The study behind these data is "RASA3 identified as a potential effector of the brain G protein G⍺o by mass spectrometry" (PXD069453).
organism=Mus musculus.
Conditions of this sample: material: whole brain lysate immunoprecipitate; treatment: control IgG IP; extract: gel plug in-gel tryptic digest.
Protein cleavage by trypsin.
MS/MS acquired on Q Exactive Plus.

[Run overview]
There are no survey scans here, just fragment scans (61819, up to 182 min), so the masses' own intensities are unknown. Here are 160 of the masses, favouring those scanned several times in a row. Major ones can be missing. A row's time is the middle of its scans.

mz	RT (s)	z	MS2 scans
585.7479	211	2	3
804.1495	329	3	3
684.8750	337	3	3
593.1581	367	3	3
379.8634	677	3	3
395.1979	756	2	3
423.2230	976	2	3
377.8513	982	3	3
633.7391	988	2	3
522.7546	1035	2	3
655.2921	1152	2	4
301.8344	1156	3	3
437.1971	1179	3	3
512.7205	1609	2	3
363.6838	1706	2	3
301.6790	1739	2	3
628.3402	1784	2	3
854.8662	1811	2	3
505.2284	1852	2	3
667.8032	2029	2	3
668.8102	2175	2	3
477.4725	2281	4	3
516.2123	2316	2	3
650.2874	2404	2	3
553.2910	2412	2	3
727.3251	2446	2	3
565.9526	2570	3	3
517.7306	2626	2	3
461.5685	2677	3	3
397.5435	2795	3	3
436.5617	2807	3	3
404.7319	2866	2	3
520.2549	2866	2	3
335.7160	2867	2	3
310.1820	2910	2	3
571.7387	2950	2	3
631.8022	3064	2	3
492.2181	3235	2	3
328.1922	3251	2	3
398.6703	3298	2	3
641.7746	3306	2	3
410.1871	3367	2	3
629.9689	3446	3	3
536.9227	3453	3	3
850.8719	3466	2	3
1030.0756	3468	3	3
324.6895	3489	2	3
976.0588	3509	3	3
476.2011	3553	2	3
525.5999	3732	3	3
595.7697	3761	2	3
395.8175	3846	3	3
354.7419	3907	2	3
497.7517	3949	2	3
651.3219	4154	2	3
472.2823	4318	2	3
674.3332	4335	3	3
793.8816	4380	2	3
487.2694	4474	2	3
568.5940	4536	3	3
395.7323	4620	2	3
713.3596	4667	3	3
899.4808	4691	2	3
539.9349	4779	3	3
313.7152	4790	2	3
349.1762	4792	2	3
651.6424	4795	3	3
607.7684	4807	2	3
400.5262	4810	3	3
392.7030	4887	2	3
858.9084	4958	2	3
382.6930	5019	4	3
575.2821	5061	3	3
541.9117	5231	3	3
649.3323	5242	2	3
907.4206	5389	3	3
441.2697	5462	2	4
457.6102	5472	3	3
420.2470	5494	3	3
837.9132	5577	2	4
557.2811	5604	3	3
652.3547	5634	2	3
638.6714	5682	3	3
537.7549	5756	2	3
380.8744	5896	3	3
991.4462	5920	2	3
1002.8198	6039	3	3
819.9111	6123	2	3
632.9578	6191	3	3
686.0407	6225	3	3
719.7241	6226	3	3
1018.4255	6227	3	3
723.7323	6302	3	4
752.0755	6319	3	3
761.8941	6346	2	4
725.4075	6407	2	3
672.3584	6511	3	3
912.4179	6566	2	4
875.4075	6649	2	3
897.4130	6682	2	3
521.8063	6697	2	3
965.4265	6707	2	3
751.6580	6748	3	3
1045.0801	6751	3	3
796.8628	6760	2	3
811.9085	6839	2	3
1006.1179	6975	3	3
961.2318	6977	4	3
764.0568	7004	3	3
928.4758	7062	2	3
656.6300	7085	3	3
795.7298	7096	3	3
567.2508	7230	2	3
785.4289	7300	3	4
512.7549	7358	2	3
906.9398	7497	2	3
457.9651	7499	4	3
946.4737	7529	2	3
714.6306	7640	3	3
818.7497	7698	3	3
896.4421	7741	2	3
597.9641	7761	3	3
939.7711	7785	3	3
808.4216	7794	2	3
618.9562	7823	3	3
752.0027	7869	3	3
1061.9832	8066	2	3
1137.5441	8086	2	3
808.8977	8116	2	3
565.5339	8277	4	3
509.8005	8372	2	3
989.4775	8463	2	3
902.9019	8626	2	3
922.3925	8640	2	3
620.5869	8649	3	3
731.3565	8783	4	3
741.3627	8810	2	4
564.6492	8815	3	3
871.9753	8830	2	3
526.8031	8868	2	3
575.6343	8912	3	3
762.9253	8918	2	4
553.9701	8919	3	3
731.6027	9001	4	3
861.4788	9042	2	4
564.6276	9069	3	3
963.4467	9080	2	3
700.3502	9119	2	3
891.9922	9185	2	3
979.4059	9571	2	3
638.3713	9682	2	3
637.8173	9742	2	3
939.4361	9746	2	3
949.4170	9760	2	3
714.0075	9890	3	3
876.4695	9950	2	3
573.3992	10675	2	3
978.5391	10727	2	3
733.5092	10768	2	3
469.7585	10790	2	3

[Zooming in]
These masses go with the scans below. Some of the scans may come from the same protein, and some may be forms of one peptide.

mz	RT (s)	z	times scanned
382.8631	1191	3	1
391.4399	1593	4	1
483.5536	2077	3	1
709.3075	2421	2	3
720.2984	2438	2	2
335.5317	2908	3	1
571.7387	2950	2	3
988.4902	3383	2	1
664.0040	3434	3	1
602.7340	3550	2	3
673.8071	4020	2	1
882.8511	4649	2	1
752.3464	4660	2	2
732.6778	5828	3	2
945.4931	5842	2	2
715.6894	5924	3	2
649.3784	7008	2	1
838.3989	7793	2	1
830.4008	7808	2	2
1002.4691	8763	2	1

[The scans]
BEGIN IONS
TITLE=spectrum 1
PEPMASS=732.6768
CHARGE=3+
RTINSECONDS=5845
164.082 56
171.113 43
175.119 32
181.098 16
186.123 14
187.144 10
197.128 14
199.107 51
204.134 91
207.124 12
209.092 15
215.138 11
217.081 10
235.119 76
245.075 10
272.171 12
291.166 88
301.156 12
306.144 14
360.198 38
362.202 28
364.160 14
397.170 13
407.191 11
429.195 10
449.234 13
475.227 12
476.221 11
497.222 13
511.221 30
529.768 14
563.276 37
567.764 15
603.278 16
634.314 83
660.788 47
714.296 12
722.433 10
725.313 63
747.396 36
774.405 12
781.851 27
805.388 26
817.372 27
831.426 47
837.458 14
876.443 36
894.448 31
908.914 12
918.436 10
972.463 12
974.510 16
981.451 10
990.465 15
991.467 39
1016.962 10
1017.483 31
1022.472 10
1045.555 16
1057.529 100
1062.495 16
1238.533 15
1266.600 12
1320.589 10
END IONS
Fragment ions:
mz,ion
204.13,y2
291.17,y3
362.20,y4
449.23,y5
563.28,y6
634.31,y7
747.40,y8
876.44,y9
991.47,y10
1062.50,y11
981.45,y18++
1016.96,y19++
164.08,b1
235.12,b2
364.16,b3
511.22,b8++
567.76,b9++
603.28,b10++
1320.59,b11
660.79,b11++
725.31,b12++
781.85,b13++
817.37,b14++
186.12,y2-H2O
908.91,b16-H2O++
207.12,a2
217.08,int DE-CO
245.08,int DE
429.20,int DELA
Peptide: (+26.02)-HAEQERDELADEIANSASGK 0.70
From: Myosin-10 (Myh10, Q61879), if the peptide is right

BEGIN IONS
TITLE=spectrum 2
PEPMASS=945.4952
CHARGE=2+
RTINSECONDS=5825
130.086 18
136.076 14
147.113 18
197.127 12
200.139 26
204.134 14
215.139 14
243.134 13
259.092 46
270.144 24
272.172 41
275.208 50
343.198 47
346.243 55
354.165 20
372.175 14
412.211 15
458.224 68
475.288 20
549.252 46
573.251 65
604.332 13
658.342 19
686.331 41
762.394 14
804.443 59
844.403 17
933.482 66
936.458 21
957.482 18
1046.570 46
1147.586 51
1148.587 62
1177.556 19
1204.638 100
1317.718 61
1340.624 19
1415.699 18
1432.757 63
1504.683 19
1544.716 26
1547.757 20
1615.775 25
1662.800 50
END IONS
Fragment ions:
mz,ion
147.11,y1
275.21,y2
346.24,y3
475.29,y4
604.33,y5
804.44,y7
933.48,y8
1046.57,y9
1204.64,y11
1317.72,y12
1432.76,y13
1547.76,y14
1662.80,y15
343.20,b3
458.22,b4
573.25,b5
686.33,b6
844.40,b8
957.48,b9
1415.70,b13
1544.72,b14
1615.78,b15
130.09,y1-NH3
658.34,a6
197.13,int TI-H2O
200.14,int AK
215.14,int TI
243.13,int IE
259.09,int EE
354.17,int LEE-H2O
372.18,int LEE
Peptide: KVDDDLGTIESLEEAKK 0.90
From: Myosin-10 (Myh10, Q61879)

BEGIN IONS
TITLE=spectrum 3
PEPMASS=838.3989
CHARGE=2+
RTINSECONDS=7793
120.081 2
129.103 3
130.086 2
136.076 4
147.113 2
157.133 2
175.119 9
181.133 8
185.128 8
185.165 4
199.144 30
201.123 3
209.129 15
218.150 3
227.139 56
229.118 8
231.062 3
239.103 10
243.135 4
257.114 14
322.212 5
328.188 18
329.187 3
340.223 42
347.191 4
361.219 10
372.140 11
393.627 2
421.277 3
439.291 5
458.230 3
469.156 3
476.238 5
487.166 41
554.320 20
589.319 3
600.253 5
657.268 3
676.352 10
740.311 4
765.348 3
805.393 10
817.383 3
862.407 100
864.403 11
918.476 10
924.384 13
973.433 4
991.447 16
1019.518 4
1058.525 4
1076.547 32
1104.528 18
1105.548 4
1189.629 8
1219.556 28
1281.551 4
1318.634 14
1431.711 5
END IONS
Fragment ions:
mz,ion
147.11,y1
218.15,y2
347.19,y3
476.24,y4
589.32,y5
676.35,y6
805.39,y7
918.48,y8
1019.52,y9
1076.55,y10
1189.63,y11
257.11,b2
372.14,b3
487.17,b4
600.25,b5
657.27,b6
129.10,y1-H2O
130.09,y1-NH3
201.12,y2-NH3
458.23,y4-H2O
1058.53,y10-H2O
239.10,b2-H2O
469.16,b4-H2O
740.31,b7-H2O
229.12,a2
Peptide: (+42.01)-VDDDLGTIESLEEAK 0.85
From: Myosin-10 (Myh10, Q61879)

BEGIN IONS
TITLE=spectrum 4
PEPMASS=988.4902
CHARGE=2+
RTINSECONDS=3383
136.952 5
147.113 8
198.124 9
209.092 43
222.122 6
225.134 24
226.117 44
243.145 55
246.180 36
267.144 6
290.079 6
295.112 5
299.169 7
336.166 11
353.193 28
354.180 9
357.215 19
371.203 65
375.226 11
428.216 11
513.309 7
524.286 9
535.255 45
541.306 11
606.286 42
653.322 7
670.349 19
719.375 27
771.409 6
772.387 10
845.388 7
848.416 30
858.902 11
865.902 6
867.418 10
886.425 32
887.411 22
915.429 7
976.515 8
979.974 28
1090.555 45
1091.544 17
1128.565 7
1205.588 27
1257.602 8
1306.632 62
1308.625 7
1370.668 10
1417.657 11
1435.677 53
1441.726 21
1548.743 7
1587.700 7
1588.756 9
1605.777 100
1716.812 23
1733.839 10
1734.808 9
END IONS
Fragment ions:
mz,ion
147.11,y1
246.18,y2
375.23,y3
535.26,y4
606.29,y5
719.38,y6
848.42,y7
976.52,y8
1090.56,y9
1205.59,y10
1306.63,y11
1435.68,y12
1548.74,y13
1605.78,y14
1733.84,y15
867.42,y15++
243.15,b2
371.20,b3
541.31,b5
670.35,b6
771.41,b7
886.43,b8
1128.57,b10
1257.60,b11
1370.67,b12
1441.73,b13
865.90,b15++
915.43,b16++
357.22,y3-H2O
1417.66,y12-H2O
1588.76,y14-NH3
1716.81,y15-NH3
858.90,y15-NH3++
225.13,b2-H2O
226.12,b2-NH3
353.19,b3-H2O
354.18,b3-NH3
524.29,b5-NH3
653.32,b6-NH3
979.97,prec-NH3++
290.08,int C(+57.02)E
299.17,int QGL
428.22,int QGLE
Peptide: NKQGLETDNKELAC(+57.02)EVK 0.99
From: Myosin-10 (Myh10, Q61879)

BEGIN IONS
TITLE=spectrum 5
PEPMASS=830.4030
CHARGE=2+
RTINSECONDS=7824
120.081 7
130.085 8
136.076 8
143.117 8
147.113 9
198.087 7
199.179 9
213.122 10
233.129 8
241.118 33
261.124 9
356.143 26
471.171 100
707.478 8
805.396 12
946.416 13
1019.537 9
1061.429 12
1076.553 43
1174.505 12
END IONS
Compared with scan 3, this peptide measures about 15.99 Da lighter. The peaks in common include that scan's y1, y7, y9 and y10. Moved by the same mass: that scan's b2 to 241.12, b3 to 356.14, b4 to 471.17.
Fragment ions:
mz,ion
147.11,y1
805.40,y7
1019.54,y9
1076.55,y10
241.12,b2
356.14,b3
471.17,b4
130.09,y1-NH3
213.12,a2
Peptide: (+26.02)-VDDDLGTIESLEEAK 0.90
From: Myosin-10 (Myh10, Q61879)

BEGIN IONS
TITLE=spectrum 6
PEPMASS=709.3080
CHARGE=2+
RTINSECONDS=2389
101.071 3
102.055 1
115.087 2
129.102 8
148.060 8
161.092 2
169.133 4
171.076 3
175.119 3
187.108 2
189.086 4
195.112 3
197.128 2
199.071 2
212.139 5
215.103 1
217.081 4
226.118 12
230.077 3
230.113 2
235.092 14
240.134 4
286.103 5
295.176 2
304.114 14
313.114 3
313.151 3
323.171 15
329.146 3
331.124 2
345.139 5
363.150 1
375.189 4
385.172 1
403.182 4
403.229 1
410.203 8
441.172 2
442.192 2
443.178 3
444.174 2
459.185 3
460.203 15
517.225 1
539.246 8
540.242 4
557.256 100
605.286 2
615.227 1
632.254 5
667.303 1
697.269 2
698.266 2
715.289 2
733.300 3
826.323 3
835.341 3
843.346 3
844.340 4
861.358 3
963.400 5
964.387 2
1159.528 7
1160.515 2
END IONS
Fragment ions:
mz,ion
148.06,y1
235.09,y2
363.15,y3
460.20,y4
557.26,y5
189.09,b2
304.11,b3
403.18,b4
517.23,b5
632.25,b6
733.30,b7
861.36,b8
217.08,y2-H2O
345.14,y3-H2O
442.19,y4-H2O
443.18,y4-NH3
539.25,y5-H2O
667.30,y6-H2O
171.08,b2-H2O
286.10,b3-H2O
385.17,b4-H2O
615.23,b6-NH3
715.29,b7-H2O
843.35,b8-H2O
161.09,a2
375.19,a4
187.11,int DV-CO
195.11,int PP
215.10,int DV
226.12,int QP
230.08,int ND
230.11,int TQ
313.11,int NDT-H2O
313.15,int PQS
323.17,int QPP
329.15,int DVN
331.12,int NDT
410.20,int PPQS
444.17,int DVND
459.19,int NDTQ
101.07,Q immonium
102.06,E immonium
Peptide: TSDVNDTQPPQSE 0.99
From: Myosin-10 (Myh10, Q61879)

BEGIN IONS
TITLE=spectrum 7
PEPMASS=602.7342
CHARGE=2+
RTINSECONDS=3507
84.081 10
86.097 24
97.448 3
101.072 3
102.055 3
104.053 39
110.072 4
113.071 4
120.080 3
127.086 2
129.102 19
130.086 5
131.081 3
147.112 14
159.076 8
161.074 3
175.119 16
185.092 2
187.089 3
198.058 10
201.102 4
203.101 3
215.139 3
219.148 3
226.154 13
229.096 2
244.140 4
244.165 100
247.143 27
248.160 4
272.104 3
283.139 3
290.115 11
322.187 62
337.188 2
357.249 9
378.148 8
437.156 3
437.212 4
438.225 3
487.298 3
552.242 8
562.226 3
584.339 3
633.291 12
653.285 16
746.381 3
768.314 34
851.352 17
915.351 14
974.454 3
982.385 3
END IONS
Fragment ions:
mz,ion
175.12,y1
322.19,y2
437.21,y3
552.24,y4
653.29,y5
768.31,y6
915.35,y7
159.08,b2
290.12,b3
437.16,b4
851.35,y7-CH4SO
982.39,y8-CH4SO
272.10,b3-H2O
131.08,a2
104.05,M immonium
120.08,F immonium
Peptide: TGMM(+15.99)DTDDFR 0.99
From: F-actin cross-linking protein (Actn1, A1BN54)

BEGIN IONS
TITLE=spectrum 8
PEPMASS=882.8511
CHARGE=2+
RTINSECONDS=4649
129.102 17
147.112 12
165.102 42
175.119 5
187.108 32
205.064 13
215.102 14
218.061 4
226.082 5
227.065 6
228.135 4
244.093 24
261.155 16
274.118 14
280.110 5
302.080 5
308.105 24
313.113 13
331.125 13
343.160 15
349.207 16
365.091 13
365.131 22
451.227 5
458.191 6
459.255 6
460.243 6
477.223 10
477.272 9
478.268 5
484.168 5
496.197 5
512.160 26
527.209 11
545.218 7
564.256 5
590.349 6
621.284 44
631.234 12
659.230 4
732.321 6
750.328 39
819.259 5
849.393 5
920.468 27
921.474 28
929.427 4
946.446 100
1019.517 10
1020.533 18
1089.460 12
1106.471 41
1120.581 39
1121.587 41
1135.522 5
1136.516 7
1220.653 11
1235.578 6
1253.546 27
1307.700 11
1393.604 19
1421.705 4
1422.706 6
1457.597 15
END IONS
Fragment ions:
mz,ion
147.11,y1
261.16,y2
477.22,y4
564.26,y5
621.28,y6
750.33,y7
849.39,y8
946.45,y9
1106.47,y10
1253.55,y11
1457.60,y13
308.11,b2
365.13,b3
512.16,b4
659.23,b5
819.26,b6
129.10,y1-H2O
732.32,y7-H2O
929.43,y9-NH3
1089.46,y10-NH3
1393.60,y13-CH4SO
280.11,a2
484.17,a4
631.23,a5
205.06,int GM(+15.99)
218.06,int C(+57.02)G
226.08,int EN-H2O
244.09,int EN
313.11,int SEN-H2O
331.13,int SEN
365.09,int C(+57.02)GM(+15.99)
Peptide: FC(+57.02)GM(+15.99)FC(+57.02)PVEGSSENK 0.99
From: Dihydropyrimidinase-related protein 2 (Dpysl2, A0AAQ4VMY7)

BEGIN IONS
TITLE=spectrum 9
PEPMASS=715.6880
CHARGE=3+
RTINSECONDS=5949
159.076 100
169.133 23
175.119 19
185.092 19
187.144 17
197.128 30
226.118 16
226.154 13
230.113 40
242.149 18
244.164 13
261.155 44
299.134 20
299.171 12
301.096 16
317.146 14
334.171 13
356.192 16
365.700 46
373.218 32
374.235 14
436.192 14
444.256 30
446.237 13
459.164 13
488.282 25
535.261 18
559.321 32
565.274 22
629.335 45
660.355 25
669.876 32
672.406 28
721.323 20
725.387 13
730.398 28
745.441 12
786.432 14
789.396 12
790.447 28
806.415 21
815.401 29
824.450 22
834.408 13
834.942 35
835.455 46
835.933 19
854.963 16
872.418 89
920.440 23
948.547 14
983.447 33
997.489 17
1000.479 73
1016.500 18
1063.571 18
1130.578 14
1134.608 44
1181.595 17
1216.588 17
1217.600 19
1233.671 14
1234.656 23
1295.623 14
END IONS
Fragment ions:
mz,ion
261.16,y2
374.24,y3
488.28,y4
559.32,y5
672.41,y6
835.46,y7
948.55,y8
1063.57,y9
1134.61,y10
1233.67,y11
834.94,y16++
159.08,b2
230.11,b3
317.15,b4
299.13,b4-H2O
459.16,b5-H2O
436.19,int PSGGH
535.26,int PSGGHV
Peptide: TGASC(+57.02)PSGGHVADIYLANINK 0.99
From: SLIT-ROBO Rho GTPase-activating protein 2 (Srgap2, Q91Z67)
Looks chimeric with: VAAGHELQPLAIVDQRPSSR [z=3] - y1 175.12, b3 242.15, b4 299.17, y4 446.24, b6 565.27, y6 730.40, b8 806.42

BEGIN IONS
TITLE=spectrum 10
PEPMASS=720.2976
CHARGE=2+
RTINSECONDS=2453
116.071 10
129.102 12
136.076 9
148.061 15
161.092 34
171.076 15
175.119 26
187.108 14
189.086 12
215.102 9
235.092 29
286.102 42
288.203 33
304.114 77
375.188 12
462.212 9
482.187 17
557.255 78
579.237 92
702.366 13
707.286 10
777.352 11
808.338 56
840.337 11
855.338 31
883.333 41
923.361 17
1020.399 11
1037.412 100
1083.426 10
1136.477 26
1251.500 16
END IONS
Fragment ions: none made
Peptide: no peptide assigned

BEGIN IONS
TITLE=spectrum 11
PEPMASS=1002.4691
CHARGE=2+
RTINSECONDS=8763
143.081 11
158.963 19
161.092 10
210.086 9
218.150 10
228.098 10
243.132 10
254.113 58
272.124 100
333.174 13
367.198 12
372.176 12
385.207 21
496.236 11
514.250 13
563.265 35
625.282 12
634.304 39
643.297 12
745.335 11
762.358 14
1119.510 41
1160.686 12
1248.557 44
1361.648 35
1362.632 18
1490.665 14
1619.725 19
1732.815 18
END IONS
Fragment ions:
mz,ion
218.15,y2
333.17,y3
563.27,y5
634.30,y6
762.36,y7
1119.51,y10
1248.56,y11
1361.65,y12
1619.73,y14
1732.82,y15
272.12,b2
385.21,b3
514.25,b4
643.30,b5
745.34,y7-NH3
254.11,b2-H2O
367.20,b3-H2O
496.24,b4-H2O
625.28,b5-H2O
243.13,int LE
372.18,int LEE
Peptide: (+42.01)-TQLEELEDELQATEDAK 0.65
From: Myosin-10 (Myh10, Q61879) (or a close relative), if the peptide is right

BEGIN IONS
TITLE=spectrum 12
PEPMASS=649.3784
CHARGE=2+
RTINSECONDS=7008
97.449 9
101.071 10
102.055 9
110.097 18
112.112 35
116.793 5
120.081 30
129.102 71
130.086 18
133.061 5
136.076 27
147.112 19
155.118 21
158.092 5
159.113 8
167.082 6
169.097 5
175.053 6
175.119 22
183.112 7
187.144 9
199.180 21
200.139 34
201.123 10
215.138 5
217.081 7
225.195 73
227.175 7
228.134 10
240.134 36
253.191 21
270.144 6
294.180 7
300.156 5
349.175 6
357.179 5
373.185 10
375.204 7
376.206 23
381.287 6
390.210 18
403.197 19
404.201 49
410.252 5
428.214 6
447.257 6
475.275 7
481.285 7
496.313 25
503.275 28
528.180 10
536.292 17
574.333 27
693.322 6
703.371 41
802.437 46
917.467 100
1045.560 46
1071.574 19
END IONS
Fragment ions:
mz,ion
175.12,y1
390.21,y3
574.33,y5
703.37,y6
802.44,y7
917.47,y8
1045.56,y9
253.19,b2
381.29,b3
496.31,b4
158.09,y1-NH3
373.19,y3-NH3
112.11,a1
225.20,a2
183.11,int LS-H2O
201.12,int LS
300.16,int VEA
101.07,Q immonium
102.06,E immonium
Peptide: (+26.02)-LLKDVEALSQR 0.60
From: Myosin-10 (Myh10, Q61879), if the peptide is right

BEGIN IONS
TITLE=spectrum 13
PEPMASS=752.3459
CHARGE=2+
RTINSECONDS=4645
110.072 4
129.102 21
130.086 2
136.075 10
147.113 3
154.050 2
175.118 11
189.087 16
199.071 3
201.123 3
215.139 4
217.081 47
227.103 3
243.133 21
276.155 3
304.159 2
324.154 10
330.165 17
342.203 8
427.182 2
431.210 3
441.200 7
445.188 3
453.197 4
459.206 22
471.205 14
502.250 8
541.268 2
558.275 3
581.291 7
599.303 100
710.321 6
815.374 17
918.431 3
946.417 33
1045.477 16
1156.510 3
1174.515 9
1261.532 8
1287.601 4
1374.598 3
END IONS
Fragment ions:
mz,ion
147.11,y1
276.16,y2
502.25,y4
599.30,y5
815.37,y7
946.42,y8
1045.48,y9
1174.52,y10
1287.60,y11
217.08,b2
330.17,b3
459.21,b4
558.28,b5
129.10,y1-H2O
130.09,y1-NH3
581.29,y5-H2O
1156.51,y10-H2O
199.07,b2-H2O
441.20,b4-H2O
189.09,a2
431.21,a4
215.14,int EI-CO
227.10,int EP
243.13,int EI
324.15,int EPP
342.20,int IEV
453.20,int EPPE
Peptide: SEIEVMSEPPEEK 0.99
From: SLIT-ROBO Rho GTPase-activating protein 2 (Srgap2, Q91Z67)

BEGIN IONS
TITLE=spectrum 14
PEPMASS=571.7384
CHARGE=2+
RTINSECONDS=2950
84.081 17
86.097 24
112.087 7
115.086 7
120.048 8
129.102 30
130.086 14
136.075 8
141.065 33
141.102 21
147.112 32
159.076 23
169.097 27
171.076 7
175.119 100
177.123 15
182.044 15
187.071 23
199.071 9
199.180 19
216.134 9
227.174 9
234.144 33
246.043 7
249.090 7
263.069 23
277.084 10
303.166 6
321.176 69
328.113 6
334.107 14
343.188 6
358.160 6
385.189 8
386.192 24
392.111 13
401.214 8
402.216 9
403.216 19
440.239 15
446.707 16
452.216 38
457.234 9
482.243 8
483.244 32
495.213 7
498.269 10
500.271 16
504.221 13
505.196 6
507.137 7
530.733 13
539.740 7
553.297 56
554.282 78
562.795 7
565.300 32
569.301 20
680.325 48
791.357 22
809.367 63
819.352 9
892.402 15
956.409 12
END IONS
Fragment ions:
mz,ion
147.11,y1
234.14,y2
321.18,y3
452.22,y4
565.30,y5
680.33,y6
809.37,y7
956.41,y8
187.07,b2
334.11,b3
129.10,y1-H2O
130.09,y1-NH3
216.13,y2-H2O
303.17,y3-H2O
791.36,y7-H2O
892.40,y8-CH4SO
159.08,a2
539.74,prec-CH4SO++
358.16,int EDL
392.11,int DM(+15.99)E
505.20,int M(+15.99)EDL
507.14,int DM(+15.99)ED
84.08,K-NH3 immonium
86.10,L/I immonium
Peptide: ADM(+15.99)EDLMSSK 0.99
From: Myosin-10 (Myh10, Q61879)

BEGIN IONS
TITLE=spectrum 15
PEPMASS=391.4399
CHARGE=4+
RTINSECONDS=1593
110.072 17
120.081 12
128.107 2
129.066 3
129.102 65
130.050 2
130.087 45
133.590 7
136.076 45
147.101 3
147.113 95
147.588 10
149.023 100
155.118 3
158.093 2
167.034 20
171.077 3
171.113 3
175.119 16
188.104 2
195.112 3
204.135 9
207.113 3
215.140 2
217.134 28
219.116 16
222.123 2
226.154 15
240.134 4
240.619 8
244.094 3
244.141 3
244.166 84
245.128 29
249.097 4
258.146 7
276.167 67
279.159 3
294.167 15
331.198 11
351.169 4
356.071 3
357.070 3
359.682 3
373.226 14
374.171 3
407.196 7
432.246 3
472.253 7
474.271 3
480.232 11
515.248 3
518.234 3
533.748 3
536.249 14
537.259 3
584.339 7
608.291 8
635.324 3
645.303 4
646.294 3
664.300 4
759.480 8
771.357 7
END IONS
Fragment ions:
mz,ion
147.11,y1
407.20,y3
664.30,y5
294.17,b2
147.59,b2++
480.23,b4
240.62,b4++
608.29,b5
771.36,b6
129.10,y1-H2O
130.09,y1-NH3
258.15,y2-H2O
518.23,y4-NH3
646.29,y5-H2O
533.75,y8-NH3++
110.07,H immonium
136.08,Y immonium
Peptide: RHADQYKEQMEK 0.99
From: Myosin-10 (Myh10, Q61879)

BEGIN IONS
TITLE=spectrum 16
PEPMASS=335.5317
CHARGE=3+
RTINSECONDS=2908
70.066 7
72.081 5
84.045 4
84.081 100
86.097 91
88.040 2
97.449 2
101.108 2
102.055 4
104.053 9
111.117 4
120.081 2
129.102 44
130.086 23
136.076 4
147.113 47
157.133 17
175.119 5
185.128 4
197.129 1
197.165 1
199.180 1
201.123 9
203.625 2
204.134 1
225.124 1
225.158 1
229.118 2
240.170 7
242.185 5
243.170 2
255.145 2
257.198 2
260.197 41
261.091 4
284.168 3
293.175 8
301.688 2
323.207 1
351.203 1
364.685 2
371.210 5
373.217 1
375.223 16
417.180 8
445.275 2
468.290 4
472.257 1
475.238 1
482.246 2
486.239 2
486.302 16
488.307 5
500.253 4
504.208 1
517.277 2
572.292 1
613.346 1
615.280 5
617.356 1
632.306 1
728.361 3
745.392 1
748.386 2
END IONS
Fragment ions:
mz,ion
147.11,y1
260.20,y2
375.22,y3
488.31,y4
617.36,y5
748.39,y6
257.20,b2
129.10,b2++
517.28,b4
745.39,b6
130.09,y1-NH3
242.19,y2-H2O
243.17,y2-NH3
240.17,b2-NH3
371.21,b3-NH3
500.25,b4-NH3
613.35,b5-NH3
728.36,b6-NH3
364.69,b6-NH3++
101.11,a1
201.12,int ID-CO
229.12,int ID
261.09,int ME
84.05,E-H2O immonium
84.08,K-NH3 immonium
86.10,L/I immonium
88.04,D immonium
102.06,E immonium
104.05,M immonium
Peptide: KKMEIDLK 0.99
From: Myosin-10 (Myh10, Q61879)

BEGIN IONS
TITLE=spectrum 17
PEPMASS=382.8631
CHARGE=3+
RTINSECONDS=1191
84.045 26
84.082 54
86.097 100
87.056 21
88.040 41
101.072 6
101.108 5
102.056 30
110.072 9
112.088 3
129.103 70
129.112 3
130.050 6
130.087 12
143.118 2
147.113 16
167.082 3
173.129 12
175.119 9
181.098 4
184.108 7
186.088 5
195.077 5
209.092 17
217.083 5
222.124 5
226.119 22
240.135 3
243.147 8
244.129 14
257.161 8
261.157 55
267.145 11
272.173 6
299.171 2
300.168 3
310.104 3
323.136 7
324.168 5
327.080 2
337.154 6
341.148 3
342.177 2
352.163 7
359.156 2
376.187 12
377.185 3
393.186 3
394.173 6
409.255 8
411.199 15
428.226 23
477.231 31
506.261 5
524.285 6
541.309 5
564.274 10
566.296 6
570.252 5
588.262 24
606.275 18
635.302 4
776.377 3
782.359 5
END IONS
Compared with scan 4, this peptide measures about 829.40 Da lighter. Shared peaks include that scan's b2, b5 and y1. Shifted by that mass: scan 4's y9 to 261.16 (y2 here), y10 to 376.19 (y3 here), y11 to 477.23 (y4 here), y12 to 606.28 (y5 here), y14 to 776.38 (y7 here).
Fragment ions:
mz,ion
147.11,y1
261.16,y2
376.19,y3
477.23,y4
606.28,y5
776.38,y7
243.15,b2
428.23,b4
541.31,b5
129.10,y1-H2O
130.09,y1-NH3
244.13,y2-NH3
359.16,y3-NH3
588.26,y5-H2O
226.12,b2-NH3
411.20,b4-NH3
524.29,b5-NH3
87.06,a1
377.19,prec-NH3+++
186.09,int QG
217.08,int TD
257.16,int KQ
299.17,int QGL
84.05,E-H2O immonium
84.08,K-NH3 immonium
86.10,L/I immonium
88.04,D immonium
101.07,Q immonium
101.11,K immonium
102.06,E immonium
Peptide: NKQGLETDNK 0.99
From: Myosin-10 (Myh10, Q61879)

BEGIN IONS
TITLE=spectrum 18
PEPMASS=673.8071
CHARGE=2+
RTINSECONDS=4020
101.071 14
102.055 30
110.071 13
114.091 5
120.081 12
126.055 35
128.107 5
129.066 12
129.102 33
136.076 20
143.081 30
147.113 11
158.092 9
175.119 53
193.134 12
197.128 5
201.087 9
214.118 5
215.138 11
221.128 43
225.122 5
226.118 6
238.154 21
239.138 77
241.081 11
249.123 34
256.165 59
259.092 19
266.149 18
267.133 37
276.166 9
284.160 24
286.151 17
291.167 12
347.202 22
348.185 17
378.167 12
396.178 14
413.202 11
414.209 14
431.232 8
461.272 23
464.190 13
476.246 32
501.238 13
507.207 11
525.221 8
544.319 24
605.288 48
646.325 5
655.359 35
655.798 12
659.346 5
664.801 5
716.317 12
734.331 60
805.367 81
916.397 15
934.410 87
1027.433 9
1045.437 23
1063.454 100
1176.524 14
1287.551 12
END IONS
Fragment ions:
mz,ion
175.12,y1
276.17,y2
347.20,y3
476.25,y4
605.29,y5
734.33,y6
805.37,y7
934.41,y8
1063.45,y9
284.16,b2
413.20,b3
158.09,y1-NH3
716.32,y6-H2O
916.40,y8-H2O
1045.44,y9-H2O
266.15,b2-H2O
267.13,b2-NH3
396.18,b3-NH3
525.22,b4-NH3
143.08,a1
256.17,a2
664.80,prec-H2O++
201.09,int EA
241.08,int EE-H2O
259.09,int EE
101.07,Q immonium
102.06,E immonium
Peptide: (+42.01)-QLEEAEEEATR 0.35
From: Myosin-10 (Myh10, Q61879), if the peptide is right

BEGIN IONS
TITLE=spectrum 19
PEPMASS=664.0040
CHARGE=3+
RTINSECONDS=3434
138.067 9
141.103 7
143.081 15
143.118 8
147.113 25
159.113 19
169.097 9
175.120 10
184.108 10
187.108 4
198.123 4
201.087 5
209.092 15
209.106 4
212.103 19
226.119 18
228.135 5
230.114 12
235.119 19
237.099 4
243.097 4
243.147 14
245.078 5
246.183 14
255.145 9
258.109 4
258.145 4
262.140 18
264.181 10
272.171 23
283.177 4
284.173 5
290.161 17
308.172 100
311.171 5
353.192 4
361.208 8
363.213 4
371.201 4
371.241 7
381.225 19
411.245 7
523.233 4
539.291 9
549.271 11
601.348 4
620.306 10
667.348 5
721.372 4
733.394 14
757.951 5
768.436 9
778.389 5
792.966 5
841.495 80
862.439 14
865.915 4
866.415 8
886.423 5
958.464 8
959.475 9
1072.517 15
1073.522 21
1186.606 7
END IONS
Compared with scan 4, the neutral mass is about 14.02 Da heavier. Shared peaks include scan 4's b2, b3, b8, y1 and y2. Moved by the same mass: scan 4's y4 to 549.27, y5 to 620.31, y6 to 733.39, y7 to 862.44.
Fragment ions:
mz,ion
147.11,y1
246.18,y2
549.27,y4
620.31,y5
733.39,y6
862.44,y7
243.15,b2
371.20,b3
886.42,b8
721.37,b13++
865.92,y15-NH3++
226.12,b2-NH3
353.19,b3-H2O
866.42,y15-NH3++ 13C
Peptide: NKQGLETDNKELAC(+57.02)E(+14.02)VK 0.90
From: Myosin-10 (Myh10, Q61879)

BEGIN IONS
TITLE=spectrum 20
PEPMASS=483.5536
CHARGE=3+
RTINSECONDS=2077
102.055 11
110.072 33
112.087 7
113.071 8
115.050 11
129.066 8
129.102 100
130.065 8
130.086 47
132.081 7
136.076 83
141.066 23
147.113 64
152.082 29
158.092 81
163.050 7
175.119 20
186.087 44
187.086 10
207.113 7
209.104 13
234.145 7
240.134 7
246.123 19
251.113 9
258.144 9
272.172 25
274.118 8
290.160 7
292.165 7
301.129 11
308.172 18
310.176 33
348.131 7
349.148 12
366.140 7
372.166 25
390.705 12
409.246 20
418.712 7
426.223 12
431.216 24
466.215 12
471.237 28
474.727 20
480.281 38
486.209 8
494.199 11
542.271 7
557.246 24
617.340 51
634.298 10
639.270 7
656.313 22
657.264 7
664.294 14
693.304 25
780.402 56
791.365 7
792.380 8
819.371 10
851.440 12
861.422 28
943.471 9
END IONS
Against scan 15, the neutral mass is about 114.09 Da lighter. Recurring here: scan 15's y1 and y5. Shifted by that mass: that scan's b4 to 366.14 (b3 here), b5 to 494.20 (b4 here), b6 to 657.26 (b5 here).
Fragment ions:
mz,ion
147.11,y1
664.29,y5
792.38,y6
251.11,b2
366.14,b3
494.20,b4
657.26,b5
129.10,y1-H2O
130.09,y1-NH3
258.14,y2-H2O
348.13,b3-H2O
152.08,a1
102.06,E immonium
110.07,H immonium
136.08,Y immonium
Peptide: (+42.01)-HADQYKEQMEK 0.75
From: Myosin-10 (Myh10, Q61879), if the peptide is right

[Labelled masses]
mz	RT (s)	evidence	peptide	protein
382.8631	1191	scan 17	NKQGLETDNK	Myh10
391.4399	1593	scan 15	RHADQYKEQMEK	Myh10
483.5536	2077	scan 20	(+42.01)-HADQYKEQMEK (uncertain)	Myh10, if the peptide is right
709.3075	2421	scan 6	TSDVNDTQPPQSE	Myh10
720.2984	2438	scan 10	not assigned	-
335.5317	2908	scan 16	KKMEIDLK	Myh10
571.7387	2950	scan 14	ADM(+15.99)EDLMSSK	Myh10
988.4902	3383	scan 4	NKQGLETDNKELAC(+57.02)EVK	Myh10
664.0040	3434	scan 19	NKQGLETDNKELAC(+57.02)E(+14.02)VK	Myh10
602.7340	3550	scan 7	TGMM(+15.99)DTDDFR	Actn1
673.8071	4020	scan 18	(+42.01)-QLEEAEEEATR (only a guess)	Myh10, if the peptide is right
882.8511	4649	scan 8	FC(+57.02)GM(+15.99)FC(+57.02)PVEGSSENK	Dpysl2
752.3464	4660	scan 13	SEIEVMSEPPEEK	Srgap2
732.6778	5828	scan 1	(+26.02)-HAEQERDELADEIANSASGK (uncertain)	Myh10, if the peptide is right
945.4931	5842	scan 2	KVDDDLGTIESLEEAKK	Myh10
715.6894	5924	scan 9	TGASC(+57.02)PSGGHVADIYLANINK	Srgap2
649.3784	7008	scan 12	(+26.02)-LLKDVEALSQR (uncertain)	Myh10, if the peptide is right
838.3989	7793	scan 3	(+42.01)-VDDDLGTIESLEEAK	Myh10
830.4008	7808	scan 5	(+26.02)-VDDDLGTIESLEEAK	Myh10
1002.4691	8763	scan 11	(+42.01)-TQLEELEDELQATEDAK (uncertain)	Myh10 (or a close relative), if the peptide is right

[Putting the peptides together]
- Scans 2, 3, 4, 5, 6, 14, 15, 16, 17 and 19: 8 peptides of Myosin-10 (Myh10, Q61879). These scans cover residues 1225-1241, 1379-1395, 1511-1520, 1620-1627, 1863-1874 and 1964-1976 of its 1976 residues. Scans 1, 11, 12, 18 and 20 may belong here too.
- Scans 9 and 13: 2 peptides of SLIT-ROBO Rho GTPase-activating protein 2 (Srgap2, Q91Z67). These scans cover residues 799-811 and 816-836 of its 1071 residues.